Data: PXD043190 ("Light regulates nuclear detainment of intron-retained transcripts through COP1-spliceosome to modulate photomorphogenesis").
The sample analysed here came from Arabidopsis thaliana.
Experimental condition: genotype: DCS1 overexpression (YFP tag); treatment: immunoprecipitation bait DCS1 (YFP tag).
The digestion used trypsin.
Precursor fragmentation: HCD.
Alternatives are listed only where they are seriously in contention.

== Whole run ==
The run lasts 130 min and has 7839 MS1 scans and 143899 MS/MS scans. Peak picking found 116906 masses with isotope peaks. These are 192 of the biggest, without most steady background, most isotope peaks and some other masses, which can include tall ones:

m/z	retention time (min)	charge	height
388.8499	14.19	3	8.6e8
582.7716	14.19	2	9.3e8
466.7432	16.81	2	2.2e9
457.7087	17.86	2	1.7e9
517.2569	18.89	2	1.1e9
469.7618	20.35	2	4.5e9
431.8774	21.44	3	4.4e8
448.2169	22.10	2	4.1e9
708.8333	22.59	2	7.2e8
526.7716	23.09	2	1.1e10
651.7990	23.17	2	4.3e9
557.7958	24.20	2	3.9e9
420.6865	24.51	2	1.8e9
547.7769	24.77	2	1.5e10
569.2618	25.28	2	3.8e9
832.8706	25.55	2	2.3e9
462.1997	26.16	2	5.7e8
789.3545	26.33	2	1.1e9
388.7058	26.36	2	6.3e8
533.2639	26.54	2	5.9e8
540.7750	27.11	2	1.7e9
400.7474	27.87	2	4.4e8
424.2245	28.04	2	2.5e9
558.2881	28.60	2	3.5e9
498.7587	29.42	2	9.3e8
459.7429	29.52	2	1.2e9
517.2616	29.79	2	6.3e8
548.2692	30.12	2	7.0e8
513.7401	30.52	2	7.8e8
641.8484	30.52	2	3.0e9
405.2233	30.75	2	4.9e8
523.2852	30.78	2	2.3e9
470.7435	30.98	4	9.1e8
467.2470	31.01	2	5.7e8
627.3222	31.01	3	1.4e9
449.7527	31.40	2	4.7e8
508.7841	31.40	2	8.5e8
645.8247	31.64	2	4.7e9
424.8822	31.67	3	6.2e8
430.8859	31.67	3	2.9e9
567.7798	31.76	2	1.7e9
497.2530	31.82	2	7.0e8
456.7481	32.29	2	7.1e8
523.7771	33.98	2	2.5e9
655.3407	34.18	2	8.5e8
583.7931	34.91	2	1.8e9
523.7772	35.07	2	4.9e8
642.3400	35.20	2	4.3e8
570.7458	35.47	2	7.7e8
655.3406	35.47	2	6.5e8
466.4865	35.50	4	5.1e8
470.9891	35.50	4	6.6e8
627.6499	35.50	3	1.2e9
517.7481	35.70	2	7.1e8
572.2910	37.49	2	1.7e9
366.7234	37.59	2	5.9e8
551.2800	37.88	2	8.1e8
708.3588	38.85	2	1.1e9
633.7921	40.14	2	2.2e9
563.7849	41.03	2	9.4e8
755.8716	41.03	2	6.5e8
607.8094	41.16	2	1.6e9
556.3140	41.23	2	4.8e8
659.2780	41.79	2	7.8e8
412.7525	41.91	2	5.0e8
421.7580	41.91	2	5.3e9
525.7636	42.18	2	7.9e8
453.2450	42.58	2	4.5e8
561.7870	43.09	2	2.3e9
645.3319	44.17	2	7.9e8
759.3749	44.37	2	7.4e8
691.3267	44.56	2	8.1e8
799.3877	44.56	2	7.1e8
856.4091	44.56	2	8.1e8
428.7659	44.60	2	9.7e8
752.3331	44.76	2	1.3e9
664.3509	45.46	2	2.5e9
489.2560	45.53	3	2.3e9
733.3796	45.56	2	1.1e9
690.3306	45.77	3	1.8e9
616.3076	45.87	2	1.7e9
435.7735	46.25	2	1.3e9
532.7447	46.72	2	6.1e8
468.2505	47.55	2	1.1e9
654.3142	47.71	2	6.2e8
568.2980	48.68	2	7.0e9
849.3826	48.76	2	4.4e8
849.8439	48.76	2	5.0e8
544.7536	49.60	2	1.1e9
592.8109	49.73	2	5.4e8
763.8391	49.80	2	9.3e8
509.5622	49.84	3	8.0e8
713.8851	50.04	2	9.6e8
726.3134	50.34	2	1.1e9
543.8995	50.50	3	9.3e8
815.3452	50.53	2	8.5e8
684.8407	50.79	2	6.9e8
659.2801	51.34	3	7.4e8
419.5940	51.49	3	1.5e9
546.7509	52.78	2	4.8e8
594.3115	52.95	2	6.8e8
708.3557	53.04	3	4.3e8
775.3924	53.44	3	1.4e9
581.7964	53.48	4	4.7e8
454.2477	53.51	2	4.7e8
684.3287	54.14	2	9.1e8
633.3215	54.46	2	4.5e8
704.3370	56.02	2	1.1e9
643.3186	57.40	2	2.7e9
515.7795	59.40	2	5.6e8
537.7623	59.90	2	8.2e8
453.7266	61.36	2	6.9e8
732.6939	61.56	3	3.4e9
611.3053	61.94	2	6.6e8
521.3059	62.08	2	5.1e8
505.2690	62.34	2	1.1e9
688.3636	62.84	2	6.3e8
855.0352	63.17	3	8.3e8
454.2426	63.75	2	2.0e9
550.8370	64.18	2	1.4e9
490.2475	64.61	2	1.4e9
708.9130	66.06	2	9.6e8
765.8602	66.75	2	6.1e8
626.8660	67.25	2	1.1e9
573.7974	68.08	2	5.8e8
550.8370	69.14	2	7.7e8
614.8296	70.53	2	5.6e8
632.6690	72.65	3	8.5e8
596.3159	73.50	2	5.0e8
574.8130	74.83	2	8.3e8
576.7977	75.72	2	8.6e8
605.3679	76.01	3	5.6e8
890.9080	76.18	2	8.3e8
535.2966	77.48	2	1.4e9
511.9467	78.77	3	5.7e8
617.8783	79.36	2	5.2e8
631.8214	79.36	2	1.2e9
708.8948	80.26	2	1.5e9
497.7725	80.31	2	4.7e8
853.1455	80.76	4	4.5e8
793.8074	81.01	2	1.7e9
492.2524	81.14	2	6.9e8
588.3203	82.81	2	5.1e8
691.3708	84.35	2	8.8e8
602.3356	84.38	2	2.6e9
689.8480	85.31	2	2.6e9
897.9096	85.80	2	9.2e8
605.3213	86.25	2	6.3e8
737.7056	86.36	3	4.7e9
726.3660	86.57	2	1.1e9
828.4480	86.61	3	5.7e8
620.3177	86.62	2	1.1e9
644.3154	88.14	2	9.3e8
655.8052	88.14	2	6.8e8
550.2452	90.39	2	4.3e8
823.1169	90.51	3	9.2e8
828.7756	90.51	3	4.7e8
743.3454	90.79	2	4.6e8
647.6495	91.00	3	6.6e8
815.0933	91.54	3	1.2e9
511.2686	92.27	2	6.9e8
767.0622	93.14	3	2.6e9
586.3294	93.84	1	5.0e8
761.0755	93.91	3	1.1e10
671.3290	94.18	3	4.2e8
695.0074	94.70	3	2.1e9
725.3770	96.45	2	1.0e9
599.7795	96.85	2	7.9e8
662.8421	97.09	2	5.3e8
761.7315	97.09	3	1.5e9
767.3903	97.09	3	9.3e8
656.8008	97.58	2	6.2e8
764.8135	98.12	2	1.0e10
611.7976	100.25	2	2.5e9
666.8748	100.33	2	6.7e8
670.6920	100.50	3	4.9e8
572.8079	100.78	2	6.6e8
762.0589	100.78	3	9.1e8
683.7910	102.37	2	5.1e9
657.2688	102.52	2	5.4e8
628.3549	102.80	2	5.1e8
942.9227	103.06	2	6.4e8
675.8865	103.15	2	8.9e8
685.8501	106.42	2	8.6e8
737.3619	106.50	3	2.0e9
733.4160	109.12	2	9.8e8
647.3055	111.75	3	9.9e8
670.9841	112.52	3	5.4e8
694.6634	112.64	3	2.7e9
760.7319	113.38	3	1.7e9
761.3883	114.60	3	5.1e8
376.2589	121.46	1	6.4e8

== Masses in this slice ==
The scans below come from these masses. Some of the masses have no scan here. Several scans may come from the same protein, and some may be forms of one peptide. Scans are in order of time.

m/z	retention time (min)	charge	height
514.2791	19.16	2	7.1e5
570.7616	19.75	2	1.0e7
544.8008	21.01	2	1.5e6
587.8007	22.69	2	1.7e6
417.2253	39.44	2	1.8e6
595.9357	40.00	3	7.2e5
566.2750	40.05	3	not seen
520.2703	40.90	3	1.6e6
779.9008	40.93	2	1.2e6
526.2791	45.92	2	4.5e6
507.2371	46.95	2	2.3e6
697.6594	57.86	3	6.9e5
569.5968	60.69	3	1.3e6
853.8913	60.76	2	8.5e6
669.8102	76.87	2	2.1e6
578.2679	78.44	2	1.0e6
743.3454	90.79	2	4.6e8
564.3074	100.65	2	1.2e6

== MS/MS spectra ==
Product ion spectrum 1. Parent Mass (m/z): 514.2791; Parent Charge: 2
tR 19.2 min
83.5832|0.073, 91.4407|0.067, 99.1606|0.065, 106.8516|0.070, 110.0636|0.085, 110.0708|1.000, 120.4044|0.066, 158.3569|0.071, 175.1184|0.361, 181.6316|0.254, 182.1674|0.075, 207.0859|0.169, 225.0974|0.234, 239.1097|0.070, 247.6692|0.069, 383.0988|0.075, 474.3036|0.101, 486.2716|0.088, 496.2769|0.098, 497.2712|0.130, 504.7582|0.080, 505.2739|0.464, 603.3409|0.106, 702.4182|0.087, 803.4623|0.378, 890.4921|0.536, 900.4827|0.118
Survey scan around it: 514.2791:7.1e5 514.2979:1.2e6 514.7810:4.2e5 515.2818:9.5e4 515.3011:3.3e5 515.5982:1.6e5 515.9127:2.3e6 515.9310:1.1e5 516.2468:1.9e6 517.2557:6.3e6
Peptide matches:
#1 HSTVETVVR, probability 0.99
Protein: Ankyrin repeat family protein (At1g04780, Q8GXW8)
Fragment assignments: 110.0708: imm(H); 175.1184: y1; 207.0859: b2-H2O; 225.0974: b2; 474.3036: y4; 505.2739: p-H2O^2; 603.3409: y5; 702.4182: y6; 803.4623: y7; 890.4921: y8

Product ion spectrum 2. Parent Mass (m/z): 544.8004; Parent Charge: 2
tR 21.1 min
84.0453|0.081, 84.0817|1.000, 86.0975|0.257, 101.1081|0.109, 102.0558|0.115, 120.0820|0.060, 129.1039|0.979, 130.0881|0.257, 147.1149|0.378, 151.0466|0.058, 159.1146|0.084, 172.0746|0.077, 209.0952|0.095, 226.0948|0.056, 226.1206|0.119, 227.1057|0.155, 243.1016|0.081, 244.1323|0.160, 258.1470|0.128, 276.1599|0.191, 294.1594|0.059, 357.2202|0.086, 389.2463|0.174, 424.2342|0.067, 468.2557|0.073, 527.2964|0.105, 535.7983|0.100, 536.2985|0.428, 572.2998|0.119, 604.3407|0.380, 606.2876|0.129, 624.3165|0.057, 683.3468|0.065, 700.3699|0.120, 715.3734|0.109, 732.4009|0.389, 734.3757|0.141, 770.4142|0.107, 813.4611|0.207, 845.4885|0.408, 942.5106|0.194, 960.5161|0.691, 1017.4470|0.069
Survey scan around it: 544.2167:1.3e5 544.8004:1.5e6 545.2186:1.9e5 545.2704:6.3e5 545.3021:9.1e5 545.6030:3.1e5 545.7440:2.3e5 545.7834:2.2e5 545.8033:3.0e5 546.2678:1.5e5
Peptide matches:
#1 KDIQSQLEK, probability 0.99
Protein: Large ribosomal subunit protein uL3y (ARP2, P22738)
Fragment assignments: 84.0453: imm(E-H2O); 84.0817: imm(K-NH3); 86.0975: imm(L/I); 101.1081: a1; 102.0558: imm(E); 129.1039: y1-H2O; 130.0881: y1-NH3; 147.1149: y1; 226.1206: b2-H2O; 227.1057: b2-NH3; 244.1323: b2; 258.1470: y2-H2O; 276.1599: y2; 294.1594: y5-NH3^2; 357.2202: b3; 389.2463: y3; 468.2557: b4-NH3; 536.2985: p-NH3^2; 604.3407: y5; 683.3468: b6-NH3; 700.3699: b6; 715.3734: y6-NH3; 732.4009: y6; 813.4611: b7; 845.4885: y7; 942.5106: b8; 960.5161: y8

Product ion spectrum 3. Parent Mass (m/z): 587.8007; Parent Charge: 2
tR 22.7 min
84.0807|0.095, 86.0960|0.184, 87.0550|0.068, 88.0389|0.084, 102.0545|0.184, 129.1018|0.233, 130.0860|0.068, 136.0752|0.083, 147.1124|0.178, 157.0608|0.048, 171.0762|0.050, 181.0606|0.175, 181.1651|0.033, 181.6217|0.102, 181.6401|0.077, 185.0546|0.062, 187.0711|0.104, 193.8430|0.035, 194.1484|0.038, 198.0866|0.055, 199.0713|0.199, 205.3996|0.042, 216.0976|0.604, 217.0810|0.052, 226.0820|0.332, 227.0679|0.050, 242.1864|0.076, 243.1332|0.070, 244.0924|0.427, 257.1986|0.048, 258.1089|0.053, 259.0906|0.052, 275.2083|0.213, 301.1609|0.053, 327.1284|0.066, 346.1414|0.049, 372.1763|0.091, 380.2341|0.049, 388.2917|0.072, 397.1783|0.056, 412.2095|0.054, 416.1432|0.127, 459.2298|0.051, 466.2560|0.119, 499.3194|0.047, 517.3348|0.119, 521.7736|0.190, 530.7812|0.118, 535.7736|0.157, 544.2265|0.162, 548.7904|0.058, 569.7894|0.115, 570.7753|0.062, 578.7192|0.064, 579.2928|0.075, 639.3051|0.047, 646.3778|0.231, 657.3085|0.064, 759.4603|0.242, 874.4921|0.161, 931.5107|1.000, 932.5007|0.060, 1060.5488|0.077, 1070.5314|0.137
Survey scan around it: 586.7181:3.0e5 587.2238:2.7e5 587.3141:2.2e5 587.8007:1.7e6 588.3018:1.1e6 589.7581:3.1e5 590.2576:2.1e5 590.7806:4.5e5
Peptide matches:
#1 NEGDIEEIKK, probability 0.99
Protein: Gamma-soluble NSF attachment protein (GSNAP, Q9SPE5)
Fragment assignments: 84.0807: imm(K-NH3); 86.0960: imm(L/I); 87.0550: a1; 88.0389: imm(D); 102.0545: imm(E); 129.1018: y1-H2O; 130.0860: y1-NH3; 147.1124: y1; 187.0711: internal EG; 216.0976: a2; 226.0820: b2-H2O; 227.0679: b2-NH3; 242.1864: internal IK; 243.1332: internal IE; 244.0924: b2; 257.1986: y2-H2O; 259.0906: internal EE; 275.2083: y2; 372.1763: internal IEE; 380.2341: y6^2; 388.2917: y3; 416.1432: b4; 466.2560: y8^2; 499.3194: y4-H2O; 517.3348: y4; 521.7736: y9-H2O^2; 530.7812: y9^2; 579.2928: p-NH3^2; 646.3778: y5; 759.4603: y6; 874.4921: y7; 931.5107: y8; 1060.5488: y9

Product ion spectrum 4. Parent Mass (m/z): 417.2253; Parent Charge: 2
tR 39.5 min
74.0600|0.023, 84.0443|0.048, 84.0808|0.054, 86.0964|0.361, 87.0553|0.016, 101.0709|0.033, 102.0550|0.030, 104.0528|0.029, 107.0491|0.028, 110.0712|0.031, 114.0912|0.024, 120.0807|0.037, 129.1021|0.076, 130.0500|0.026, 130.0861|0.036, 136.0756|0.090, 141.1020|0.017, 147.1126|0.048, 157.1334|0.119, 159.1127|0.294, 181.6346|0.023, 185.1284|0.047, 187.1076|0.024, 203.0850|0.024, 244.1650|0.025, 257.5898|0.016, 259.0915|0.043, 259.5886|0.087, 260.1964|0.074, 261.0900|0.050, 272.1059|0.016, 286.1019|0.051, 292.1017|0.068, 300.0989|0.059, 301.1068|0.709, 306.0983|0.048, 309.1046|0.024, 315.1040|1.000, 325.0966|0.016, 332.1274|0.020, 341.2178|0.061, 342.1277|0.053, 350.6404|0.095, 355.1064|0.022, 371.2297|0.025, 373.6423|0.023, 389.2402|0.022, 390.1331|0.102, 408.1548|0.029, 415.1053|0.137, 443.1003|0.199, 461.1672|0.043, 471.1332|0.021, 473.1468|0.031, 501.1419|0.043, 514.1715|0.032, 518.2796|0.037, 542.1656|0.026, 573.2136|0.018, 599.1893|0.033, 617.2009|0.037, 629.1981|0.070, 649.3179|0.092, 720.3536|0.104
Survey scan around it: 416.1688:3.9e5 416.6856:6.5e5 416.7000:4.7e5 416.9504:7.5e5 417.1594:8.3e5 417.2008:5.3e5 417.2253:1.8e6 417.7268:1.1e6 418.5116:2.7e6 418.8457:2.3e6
Peptide matches:
#1 LAMEEIK, probability 0.98
Protein: Large ribosomal subunit protein uL3y (ARP2, P22738) (or a close relative)
Fragment assignments: 84.0443: imm(E-H2O); 84.0808: imm(K-NH3); 86.0964: imm(L/I); 102.0550: imm(E); 104.0528: imm(M); 129.1021: y1-H2O; 130.0861: y1-NH3; 147.1126: y1; 157.1334: a2; 185.1284: b2; 260.1964: y2; 371.2297: y3-H2O; 389.2402: y3; 518.2796: y4; 649.3179: y5; 720.3536: y6

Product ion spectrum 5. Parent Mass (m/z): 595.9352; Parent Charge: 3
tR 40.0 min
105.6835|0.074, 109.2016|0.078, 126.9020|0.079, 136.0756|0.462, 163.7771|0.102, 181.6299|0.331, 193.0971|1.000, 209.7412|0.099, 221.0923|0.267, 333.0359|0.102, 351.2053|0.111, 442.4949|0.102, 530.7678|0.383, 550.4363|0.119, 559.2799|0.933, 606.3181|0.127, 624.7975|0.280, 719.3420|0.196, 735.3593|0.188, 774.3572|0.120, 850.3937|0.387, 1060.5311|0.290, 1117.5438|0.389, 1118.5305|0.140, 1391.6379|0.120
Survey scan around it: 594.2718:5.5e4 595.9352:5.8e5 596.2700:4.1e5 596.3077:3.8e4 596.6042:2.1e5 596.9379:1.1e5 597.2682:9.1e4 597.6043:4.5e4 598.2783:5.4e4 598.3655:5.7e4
Peptide matches:
#1 GYESTMGPIDESKESR, probability 0.90
Protein: Subtilisin-like protease SBT1.7 (SBT1.7, O65351)
Fragment assignments: 136.0756: imm(Y); 193.0971: a2; 221.0923: b2; 530.7678: y9^2; 559.2799: y10^2; 606.3181: y5; 624.7975: y11^2; 735.3593: y6; 774.3572: y14-H2O^2; 850.3937: y7; 1060.5311: y9; 1117.5438: y10

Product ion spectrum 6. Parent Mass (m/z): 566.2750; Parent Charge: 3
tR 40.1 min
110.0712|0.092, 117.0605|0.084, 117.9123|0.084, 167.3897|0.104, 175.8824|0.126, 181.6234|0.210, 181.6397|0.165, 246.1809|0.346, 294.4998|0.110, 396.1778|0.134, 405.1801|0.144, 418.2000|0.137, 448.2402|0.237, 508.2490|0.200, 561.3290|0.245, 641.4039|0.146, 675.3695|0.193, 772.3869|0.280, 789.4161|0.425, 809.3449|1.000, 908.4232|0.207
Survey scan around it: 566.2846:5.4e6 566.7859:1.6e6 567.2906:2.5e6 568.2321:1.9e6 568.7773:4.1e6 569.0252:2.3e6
Peptide matches:
#1 ALHGEGEDVNNLSDVK, probability 0.90
Protein: Vacuolar protein sorting-associated protein 9A (VPS9A, Q9LT31)
Fragment assignments: 110.0712: imm(H); 246.1809: y2; 405.1801: b8^2; 448.2402: y4; 508.2490: b5; 561.3290: y5; 675.3695: y6; 772.3869: y7-NH3; 789.4161: y7; 809.3449: b8; 908.4232: b9

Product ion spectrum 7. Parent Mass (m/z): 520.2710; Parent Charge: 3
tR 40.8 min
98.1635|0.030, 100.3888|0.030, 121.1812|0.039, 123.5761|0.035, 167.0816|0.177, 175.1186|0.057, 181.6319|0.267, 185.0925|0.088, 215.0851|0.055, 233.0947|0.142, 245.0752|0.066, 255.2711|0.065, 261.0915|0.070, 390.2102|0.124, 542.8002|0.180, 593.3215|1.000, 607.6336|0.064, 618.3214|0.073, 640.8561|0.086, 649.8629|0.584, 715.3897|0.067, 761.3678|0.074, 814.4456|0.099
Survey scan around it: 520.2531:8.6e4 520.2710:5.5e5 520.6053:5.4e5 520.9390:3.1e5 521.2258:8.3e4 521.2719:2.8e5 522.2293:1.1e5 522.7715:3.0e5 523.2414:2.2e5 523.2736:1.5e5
Peptide matches:
#1 EMITNRPVIDQSR, probability 0.99
Protein: Leucine-rich repeat protein kinase family protein (SIF3, F4IB63)
Fragment assignments: 175.1186: y1; 233.0947: a2; 261.0915: b2; 390.2102: y3; 542.8002: y9^2; 593.3215: y10^2; 618.3214: y5; 640.8561: y11-H2O^2; 649.8629: y11^2; 715.3897: y12^2; 814.4456: y7

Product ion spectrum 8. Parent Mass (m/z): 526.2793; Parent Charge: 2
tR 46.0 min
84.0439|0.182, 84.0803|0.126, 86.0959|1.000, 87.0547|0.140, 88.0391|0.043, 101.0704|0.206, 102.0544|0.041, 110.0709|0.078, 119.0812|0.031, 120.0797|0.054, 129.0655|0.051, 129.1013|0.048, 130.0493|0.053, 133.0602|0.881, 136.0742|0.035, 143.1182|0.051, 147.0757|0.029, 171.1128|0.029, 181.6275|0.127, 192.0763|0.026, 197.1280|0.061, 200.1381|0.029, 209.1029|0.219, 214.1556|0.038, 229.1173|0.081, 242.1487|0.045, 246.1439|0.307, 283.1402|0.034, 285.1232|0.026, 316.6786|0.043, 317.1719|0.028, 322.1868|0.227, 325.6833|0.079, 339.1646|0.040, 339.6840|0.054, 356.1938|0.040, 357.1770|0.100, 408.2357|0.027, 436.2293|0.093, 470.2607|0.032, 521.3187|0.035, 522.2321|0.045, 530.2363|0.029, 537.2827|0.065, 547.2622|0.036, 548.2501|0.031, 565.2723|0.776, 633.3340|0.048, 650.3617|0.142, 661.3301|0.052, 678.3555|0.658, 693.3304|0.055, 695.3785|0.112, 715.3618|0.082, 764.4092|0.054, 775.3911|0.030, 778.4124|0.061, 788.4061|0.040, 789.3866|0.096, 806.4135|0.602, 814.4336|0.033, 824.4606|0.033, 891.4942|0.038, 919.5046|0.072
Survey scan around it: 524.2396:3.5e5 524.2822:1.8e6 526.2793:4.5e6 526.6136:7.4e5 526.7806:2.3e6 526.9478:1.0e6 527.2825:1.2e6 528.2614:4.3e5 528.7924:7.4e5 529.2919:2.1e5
Peptide matches:
#1 AHLNEIQIN, probability 0.99
Protein: Large ribosomal subunit protein uL3y (ARP2, P22738)
Fragment assignments: 84.0439: imm(E-H2O); 86.0959: imm(L/I); 87.0547: imm(N); 101.0704: imm(Q); 102.0544: imm(E); 110.0709: imm(H); 133.0602: y1; 209.1029: b2; 214.1556: internal IQ-CO; 229.1173: y2-NH3; 242.1487: internal IQ; 246.1439: y2; 283.1402: b5^2; 322.1868: b3; 339.6840: b6^2; 356.1938: y3-H2O; 357.1770: y3-NH3; 408.2357: a4; 436.2293: b4; 470.2607: y4-NH3; 547.2622: b5-H2O; 548.2501: b5-NH3; 565.2723: b5; 650.3617: a6; 661.3301: b6-NH3; 678.3555: b6; 788.4061: b7-H2O; 789.3866: b7-NH3; 806.4135: b7; 919.5046: b8

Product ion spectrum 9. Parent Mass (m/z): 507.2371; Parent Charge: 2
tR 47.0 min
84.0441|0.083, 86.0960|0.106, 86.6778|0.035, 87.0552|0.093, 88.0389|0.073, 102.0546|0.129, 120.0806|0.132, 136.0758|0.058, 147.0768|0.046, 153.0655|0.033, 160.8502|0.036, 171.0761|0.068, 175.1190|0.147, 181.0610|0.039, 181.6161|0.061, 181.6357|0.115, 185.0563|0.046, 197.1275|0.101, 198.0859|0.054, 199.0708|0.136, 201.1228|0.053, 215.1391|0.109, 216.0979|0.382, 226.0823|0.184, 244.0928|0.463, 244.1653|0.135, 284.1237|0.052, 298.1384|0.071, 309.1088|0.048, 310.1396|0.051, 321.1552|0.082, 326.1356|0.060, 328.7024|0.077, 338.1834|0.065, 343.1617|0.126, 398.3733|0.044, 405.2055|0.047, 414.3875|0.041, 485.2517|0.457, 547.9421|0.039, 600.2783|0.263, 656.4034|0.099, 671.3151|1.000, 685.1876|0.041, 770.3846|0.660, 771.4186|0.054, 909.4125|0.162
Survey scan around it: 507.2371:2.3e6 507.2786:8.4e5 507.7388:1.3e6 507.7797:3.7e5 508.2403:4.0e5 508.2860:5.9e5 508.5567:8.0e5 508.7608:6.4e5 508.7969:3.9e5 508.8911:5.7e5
Peptide matches:
#1 NEVADFYR, probability 0.99
Protein: Gamma-soluble NSF attachment protein (GSNAP, Q9SPE5)
Fragment assignments: 84.0441: imm(E-H2O); 87.0552: a1; 88.0389: imm(D); 102.0546: imm(E); 120.0806: imm(F); 136.0758: imm(Y); 175.1190: y1; 216.0979: a2; 226.0823: b2-H2O; 244.0928: b2; 321.1552: y2-NH3; 326.1356: b3-NH3; 338.1834: y2; 343.1617: b3; 485.2517: y3; 600.2783: y4; 671.3151: y5; 770.3846: y6

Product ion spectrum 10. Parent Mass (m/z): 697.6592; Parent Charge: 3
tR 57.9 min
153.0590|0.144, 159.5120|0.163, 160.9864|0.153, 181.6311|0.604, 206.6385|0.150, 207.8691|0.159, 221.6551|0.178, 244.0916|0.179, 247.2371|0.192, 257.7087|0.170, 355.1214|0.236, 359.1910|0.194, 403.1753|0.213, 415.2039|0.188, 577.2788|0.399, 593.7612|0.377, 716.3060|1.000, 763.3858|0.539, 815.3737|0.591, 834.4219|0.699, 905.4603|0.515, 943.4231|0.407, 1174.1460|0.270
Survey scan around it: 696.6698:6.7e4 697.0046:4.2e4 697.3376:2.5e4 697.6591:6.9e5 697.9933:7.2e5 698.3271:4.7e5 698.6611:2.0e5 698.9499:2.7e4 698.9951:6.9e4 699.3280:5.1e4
Peptide matches:
#1 MRDPSEVQNEAASVAEETK, probability 0.90
Protein: Ankyrin repeat family protein (At1g04780, Q8GXW8)
Fragment assignments: 244.0916: internal NE; 359.1910: y3-H2O; 403.1753: b3; 577.2788: y5; 593.7612: b10^2; 716.3060: b6; 763.3858: y7; 815.3737: b7; 834.4219: y8; 905.4603: y9; 943.4231: b8

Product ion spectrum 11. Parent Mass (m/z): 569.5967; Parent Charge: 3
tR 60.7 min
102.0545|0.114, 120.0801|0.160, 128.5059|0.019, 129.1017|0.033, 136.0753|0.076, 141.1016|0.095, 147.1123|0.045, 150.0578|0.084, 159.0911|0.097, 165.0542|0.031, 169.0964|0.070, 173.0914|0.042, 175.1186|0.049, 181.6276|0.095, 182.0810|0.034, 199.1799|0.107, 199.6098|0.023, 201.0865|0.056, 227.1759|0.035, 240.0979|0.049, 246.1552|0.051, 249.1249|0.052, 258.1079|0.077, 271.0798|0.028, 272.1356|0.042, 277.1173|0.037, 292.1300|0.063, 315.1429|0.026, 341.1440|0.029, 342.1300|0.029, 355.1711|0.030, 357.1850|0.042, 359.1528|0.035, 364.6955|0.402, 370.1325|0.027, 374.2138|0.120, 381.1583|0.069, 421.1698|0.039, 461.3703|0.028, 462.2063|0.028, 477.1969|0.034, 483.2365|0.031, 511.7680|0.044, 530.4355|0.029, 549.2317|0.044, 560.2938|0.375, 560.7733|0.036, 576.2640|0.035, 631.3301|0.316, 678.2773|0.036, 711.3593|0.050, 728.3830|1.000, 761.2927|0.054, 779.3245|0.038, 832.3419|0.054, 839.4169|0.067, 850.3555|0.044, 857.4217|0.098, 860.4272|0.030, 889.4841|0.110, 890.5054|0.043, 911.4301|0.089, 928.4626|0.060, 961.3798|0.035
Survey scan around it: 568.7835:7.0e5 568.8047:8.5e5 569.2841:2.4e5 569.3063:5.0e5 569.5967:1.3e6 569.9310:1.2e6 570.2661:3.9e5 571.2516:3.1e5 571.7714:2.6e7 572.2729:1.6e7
Peptide matches:
#1 SGFEQETAEPAWQAR, probability 0.99
Protein: GCN5-related N-acetyltransferase 7, chloroplastic (GNAT7, Q94AC8)
Fragment assignments: 102.0545: imm(E); 120.0801: imm(F); 141.1016: internal PA-CO; 159.0911: imm(W); 169.0964: internal PA; 173.0914: internal TA; 175.1186: y1; 201.0865: internal AE; 240.0979: internal EQ-H2O; 246.1552: y2; 249.1249: internal FE-CO; 258.1079: internal EQ; 272.1356: y4-NH3^2; 277.1173: internal FE; 292.1300: b3; 315.1429: internal WQ; 341.1440: internal QET-H2O; 357.1850: y3-NH3; 359.1528: internal QET; 364.6955: y6^2; 374.2138: y3; 421.1698: b4; 483.2365: internal PAWQ; 549.2317: b5; 560.2938: y4; 631.3301: y5; 678.2773: b6; 711.3593: y6-NH3; 728.3830: y6; 779.3245: b7; 832.3419: b8-H2O; 839.4169: y7-H2O; 850.3555: b8; 857.4217: y7; 911.4301: y8-NH3; 928.4626: y8; 961.3798: b9-H2O

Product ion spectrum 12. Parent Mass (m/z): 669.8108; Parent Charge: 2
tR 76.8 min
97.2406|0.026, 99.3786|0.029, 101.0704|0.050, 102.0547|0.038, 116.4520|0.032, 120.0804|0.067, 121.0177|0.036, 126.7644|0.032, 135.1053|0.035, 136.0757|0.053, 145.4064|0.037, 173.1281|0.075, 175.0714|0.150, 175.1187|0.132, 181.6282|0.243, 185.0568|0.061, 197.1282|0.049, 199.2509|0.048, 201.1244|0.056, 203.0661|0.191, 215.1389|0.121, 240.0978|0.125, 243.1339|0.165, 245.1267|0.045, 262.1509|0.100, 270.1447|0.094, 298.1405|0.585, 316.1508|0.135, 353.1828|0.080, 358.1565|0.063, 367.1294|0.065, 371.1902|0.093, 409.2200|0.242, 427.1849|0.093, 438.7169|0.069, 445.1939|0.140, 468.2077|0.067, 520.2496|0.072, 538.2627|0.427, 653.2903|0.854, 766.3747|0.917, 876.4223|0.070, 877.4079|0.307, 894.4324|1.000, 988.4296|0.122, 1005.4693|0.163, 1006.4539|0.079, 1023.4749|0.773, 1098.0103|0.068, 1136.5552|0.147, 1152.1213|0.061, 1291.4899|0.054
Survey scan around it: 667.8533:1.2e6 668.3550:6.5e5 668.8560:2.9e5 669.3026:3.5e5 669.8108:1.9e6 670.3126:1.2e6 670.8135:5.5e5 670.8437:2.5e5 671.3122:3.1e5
Peptide matches:
#1 DSLEQLDEFSR, probability 0.99
Protein: Cytochrome b559 subunit alpha (psbE, P56779)
Fragment assignments: 101.0704: imm(Q); 102.0547: imm(E); 120.0804: imm(F); 173.1281: internal SL-CO; 175.0714: a2; 175.1187: y1; 185.0568: b2-H2O; 201.1244: internal SL; 203.0661: b2; 215.1389: internal LE-CO; 243.1339: internal LE; 245.1267: y2-NH3; 262.1509: y2; 298.1405: b3-H2O; 316.1508: b3; 353.1828: internal LEQ-H2O; 371.1902: internal LEQ; 409.2200: y3; 427.1849: b4-H2O; 438.7169: y7-H2O^2; 445.1939: b4; 520.2496: y4-H2O; 538.2627: y4; 653.2903: y5; 766.3747: y6; 876.4223: y7-H2O; 877.4079: y7-NH3; 894.4324: y7; 1005.4693: y8-H2O; 1006.4539: y8-NH3; 1023.4749: y8; 1136.5552: y9

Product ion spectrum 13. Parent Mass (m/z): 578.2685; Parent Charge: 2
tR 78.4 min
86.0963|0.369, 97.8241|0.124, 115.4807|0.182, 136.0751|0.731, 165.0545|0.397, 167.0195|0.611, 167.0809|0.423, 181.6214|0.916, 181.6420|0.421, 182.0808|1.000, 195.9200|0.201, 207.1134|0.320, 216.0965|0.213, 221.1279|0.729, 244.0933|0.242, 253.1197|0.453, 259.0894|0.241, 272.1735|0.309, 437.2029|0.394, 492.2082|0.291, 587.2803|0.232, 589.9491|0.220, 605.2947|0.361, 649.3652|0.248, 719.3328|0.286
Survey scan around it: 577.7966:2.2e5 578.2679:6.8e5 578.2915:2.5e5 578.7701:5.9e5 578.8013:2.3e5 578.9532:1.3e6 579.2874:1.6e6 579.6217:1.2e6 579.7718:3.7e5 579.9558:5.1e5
Peptide matches:
#1 TFNELNPSAY, probability 0.99
Protein: GCN5-related N-acetyltransferase 7, chloroplastic (GNAT7, Q94AC8)
Fragment assignments: 86.0963: imm(L/I); 136.0751: imm(Y); 182.0808: y1; 216.0965: internal NE-CO; 221.1279: a2; 244.0933: internal NE; 253.1197: y2; 437.2029: y4; 492.2082: b4; 587.2803: b5-H2O; 605.2947: b5; 719.3328: b6

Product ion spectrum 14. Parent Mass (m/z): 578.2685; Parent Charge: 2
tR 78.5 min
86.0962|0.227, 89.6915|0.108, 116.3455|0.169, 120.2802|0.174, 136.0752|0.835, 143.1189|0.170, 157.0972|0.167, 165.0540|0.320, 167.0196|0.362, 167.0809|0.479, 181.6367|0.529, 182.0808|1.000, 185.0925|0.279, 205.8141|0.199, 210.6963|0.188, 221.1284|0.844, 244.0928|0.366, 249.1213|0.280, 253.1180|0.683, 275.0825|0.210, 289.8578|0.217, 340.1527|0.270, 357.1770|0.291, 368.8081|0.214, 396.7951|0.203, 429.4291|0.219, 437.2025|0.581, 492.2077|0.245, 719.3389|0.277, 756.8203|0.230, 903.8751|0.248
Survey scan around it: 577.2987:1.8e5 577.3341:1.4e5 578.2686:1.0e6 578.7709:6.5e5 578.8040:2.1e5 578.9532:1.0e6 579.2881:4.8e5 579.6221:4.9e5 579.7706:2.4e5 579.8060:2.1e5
Same precursor as scan 13 and at about the same time. Shared peaks include that scan's b4, b6, y1, y2 and y4.
Peptide matches:
#1 TFNELNPSAY, probability 0.99
Protein: GCN5-related N-acetyltransferase 7, chloroplastic (GNAT7, Q94AC8)
Fragment assignments: 86.0962: imm(L/I); 136.0752: imm(Y); 157.0972: internal PS-CO; 167.0809: internal PS-H2O; 182.0808: y1; 185.0925: internal PS; 221.1284: a2; 244.0928: internal NE; 249.1213: b2; 253.1180: y2; 340.1527: y3; 357.1770: internal NEL; 437.2025: y4; 492.2077: b4; 719.3389: b6

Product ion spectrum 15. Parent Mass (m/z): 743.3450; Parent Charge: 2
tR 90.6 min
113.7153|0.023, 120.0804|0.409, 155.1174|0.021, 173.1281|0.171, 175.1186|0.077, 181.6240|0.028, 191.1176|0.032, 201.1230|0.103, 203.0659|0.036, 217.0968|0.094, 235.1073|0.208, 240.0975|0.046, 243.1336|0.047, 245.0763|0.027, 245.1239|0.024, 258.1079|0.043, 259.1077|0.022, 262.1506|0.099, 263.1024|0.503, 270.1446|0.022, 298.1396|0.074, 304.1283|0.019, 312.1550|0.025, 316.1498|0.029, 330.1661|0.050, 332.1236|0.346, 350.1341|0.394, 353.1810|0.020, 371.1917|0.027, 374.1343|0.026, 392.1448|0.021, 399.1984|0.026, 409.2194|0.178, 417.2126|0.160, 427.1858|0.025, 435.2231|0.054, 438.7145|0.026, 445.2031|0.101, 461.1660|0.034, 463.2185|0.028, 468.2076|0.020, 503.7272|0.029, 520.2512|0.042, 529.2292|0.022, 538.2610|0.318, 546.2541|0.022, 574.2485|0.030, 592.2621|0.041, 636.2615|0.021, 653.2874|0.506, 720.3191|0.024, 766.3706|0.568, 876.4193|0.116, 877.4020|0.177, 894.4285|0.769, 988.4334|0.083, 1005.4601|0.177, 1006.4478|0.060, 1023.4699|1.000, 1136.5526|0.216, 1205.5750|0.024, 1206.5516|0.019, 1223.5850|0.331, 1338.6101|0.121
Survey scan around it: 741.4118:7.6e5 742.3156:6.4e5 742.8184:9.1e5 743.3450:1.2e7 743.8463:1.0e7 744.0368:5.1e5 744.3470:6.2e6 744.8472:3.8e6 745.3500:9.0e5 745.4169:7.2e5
Compared with scan 12, the neutral mass is about 147.07 Da heavier. Shared peaks include scan 12's y2, y3, y4, y5, y6, y7, y8 and y9. Moved by the same mass: that scan's b2 to 350.1341 (b3 here), b3 to 463.2185 (b4 here), b4 to 592.2621 (b5 here).
Peptide matches:
#1 FDSLEQLDEFSR, probability 0.99
Protein: Cytochrome b559 subunit alpha (psbE, P56779)
Fragment assignments: 120.0804: imm(F); 173.1281: internal SL-CO; 175.1186: y1; 201.1230: internal SL; 203.0659: internal DS; 235.1073: a2; 240.0975: internal EQ-H2O; 243.1336: internal LE; 245.0763: internal DE; 245.1239: y2-NH3; 258.1079: internal EQ; 262.1506: y2; 263.1024: b2; 298.1396: internal DSL-H2O; 312.1550: internal SLE-H2O; 316.1498: internal DSL; 330.1661: internal SLE; 332.1236: b3-H2O; 350.1341: b3; 353.1810: internal LEQ-H2O; 371.1917: internal LEQ; 374.1343: internal DEF-H2O; 392.1448: internal DEF; 409.2194: y3; 435.2231: a4; 438.7145: y7-H2O^2; 445.2031: b4-H2O; 463.2185: b4; 503.7272: y8-NH3^2; 520.2512: y4-H2O; 538.2610: y4; 574.2485: b5-H2O; 592.2621: b5; 636.2615: y5-NH3; 653.2874: y5; 720.3191: b6; 766.3706: y6; 876.4193: y7-H2O; 877.4020: y7-NH3; 894.4285: y7; 1005.4601: y8-H2O; 1006.4478: y8-NH3; 1023.4699: y8; 1136.5526: y9; 1205.5750: y10-H2O; 1223.5850: y10; 1338.6101: y11

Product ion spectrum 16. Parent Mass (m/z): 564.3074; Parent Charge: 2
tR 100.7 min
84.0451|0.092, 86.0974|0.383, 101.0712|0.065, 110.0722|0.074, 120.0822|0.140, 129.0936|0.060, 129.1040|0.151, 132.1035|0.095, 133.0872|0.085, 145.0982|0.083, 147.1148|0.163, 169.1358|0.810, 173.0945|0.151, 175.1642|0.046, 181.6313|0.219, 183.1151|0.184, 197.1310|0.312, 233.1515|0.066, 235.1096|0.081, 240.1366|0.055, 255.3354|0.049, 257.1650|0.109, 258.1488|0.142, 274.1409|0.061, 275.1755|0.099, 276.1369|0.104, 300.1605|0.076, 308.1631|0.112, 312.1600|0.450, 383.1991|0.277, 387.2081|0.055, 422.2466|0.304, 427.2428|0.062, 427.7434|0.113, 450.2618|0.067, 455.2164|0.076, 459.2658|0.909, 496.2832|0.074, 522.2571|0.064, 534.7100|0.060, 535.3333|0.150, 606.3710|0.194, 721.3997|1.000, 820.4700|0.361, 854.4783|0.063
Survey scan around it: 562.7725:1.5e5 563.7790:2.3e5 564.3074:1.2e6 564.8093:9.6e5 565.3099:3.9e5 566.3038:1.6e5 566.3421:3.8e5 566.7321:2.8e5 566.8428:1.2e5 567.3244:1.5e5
Peptide matches:
#1 [Gln->pyro-Glu]-QVPVDAIFQK, probability 0.99
Protein: Large ribosomal subunit protein uL3y (ARP2, P22738)
Fragment assignments: 84.0451: a1; 86.0974: imm(L/I); 101.0712: imm(Q); 120.0822: imm(F); 129.1040: y1-H2O; 147.1148: y1; 169.1358: internal VP-CO; 183.1151: a2; 197.1310: internal VP; 257.1650: y2-H2O; 258.1488: y2-NH3; 275.1755: y2; 276.1369: internal FQ; 300.1605: internal DAI; 308.1631: b3; 312.1600: internal PVD; 383.1991: internal PVDA; 422.2466: y3; 450.2618: y8-H2O^2; 459.2658: y8^2; 496.2832: internal PVDAI; 535.3333: y4; 606.3710: y5; 721.3997: y6; 820.4700: y7

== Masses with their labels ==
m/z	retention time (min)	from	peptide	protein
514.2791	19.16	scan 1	HSTVETVVR	Ankyrin repeat family protein (Q8GXW8)
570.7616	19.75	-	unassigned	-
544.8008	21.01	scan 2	KDIQSQLEK	ARP2
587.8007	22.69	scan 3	NEGDIEEIKK	GSNAP
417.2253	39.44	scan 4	LAMEEIK	ARP2 (or a close relative)
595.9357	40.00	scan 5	GYESTMGPIDESKESR	SBT1.7
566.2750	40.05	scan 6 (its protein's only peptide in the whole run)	ALHGEGEDVNNLSDVK	VPS9A (rests on one peptide)
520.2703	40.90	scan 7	EMITNRPVIDQSR	SIF3
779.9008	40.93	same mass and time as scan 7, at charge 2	EMITNRPVIDQSR	SIF3
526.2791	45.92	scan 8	AHLNEIQIN	ARP2
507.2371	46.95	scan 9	NEVADFYR	GSNAP
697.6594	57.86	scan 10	MRDPSEVQNEAASVAEETK	Ankyrin repeat family protein (Q8GXW8)
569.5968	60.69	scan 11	SGFEQETAEPAWQAR	GNAT7
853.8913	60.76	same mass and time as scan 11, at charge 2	SGFEQETAEPAWQAR	GNAT7
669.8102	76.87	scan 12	DSLEQLDEFSR	psbE
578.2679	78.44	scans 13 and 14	TFNELNPSAY	GNAT7
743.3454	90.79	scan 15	FDSLEQLDEFSR	psbE
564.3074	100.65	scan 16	[Gln->pyro-Glu]-QVPVDAIFQK	ARP2

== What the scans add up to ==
- Scans 1 and 10: 2 peptides of Ankyrin repeat family protein (At1g04780, Q8GXW8). These scans cover residues 38-56 and 448-456 of its 664 residues.
- Scans 2, 4, 8 and 16: 4 peptides of Large ribosomal subunit protein uL3y (ARP2, P22738). These scans cover residues 144-152, 179-187, 205-214 and 353-359 of its 390 residues. 1 of the peptides could also come from a close relative.
- Scans 3 and 9: 2 peptides of Gamma-soluble NSF attachment protein (GSNAP, Q9SPE5). These scans cover residues 88-95 and 239-248 of its 291 residues.
- Scans 11, 13 and 14: 2 peptides of GCN5-related N-acetyltransferase 7, chloroplastic (GNAT7, Q94AC8). These scans cover residues 79-88 and 238-252 of its 274 residues.
- Scans 12 and 15: 2 peptides of Cytochrome b559 subunit alpha (psbE, P56779). These scans cover residues 70-81 of its 83 residues.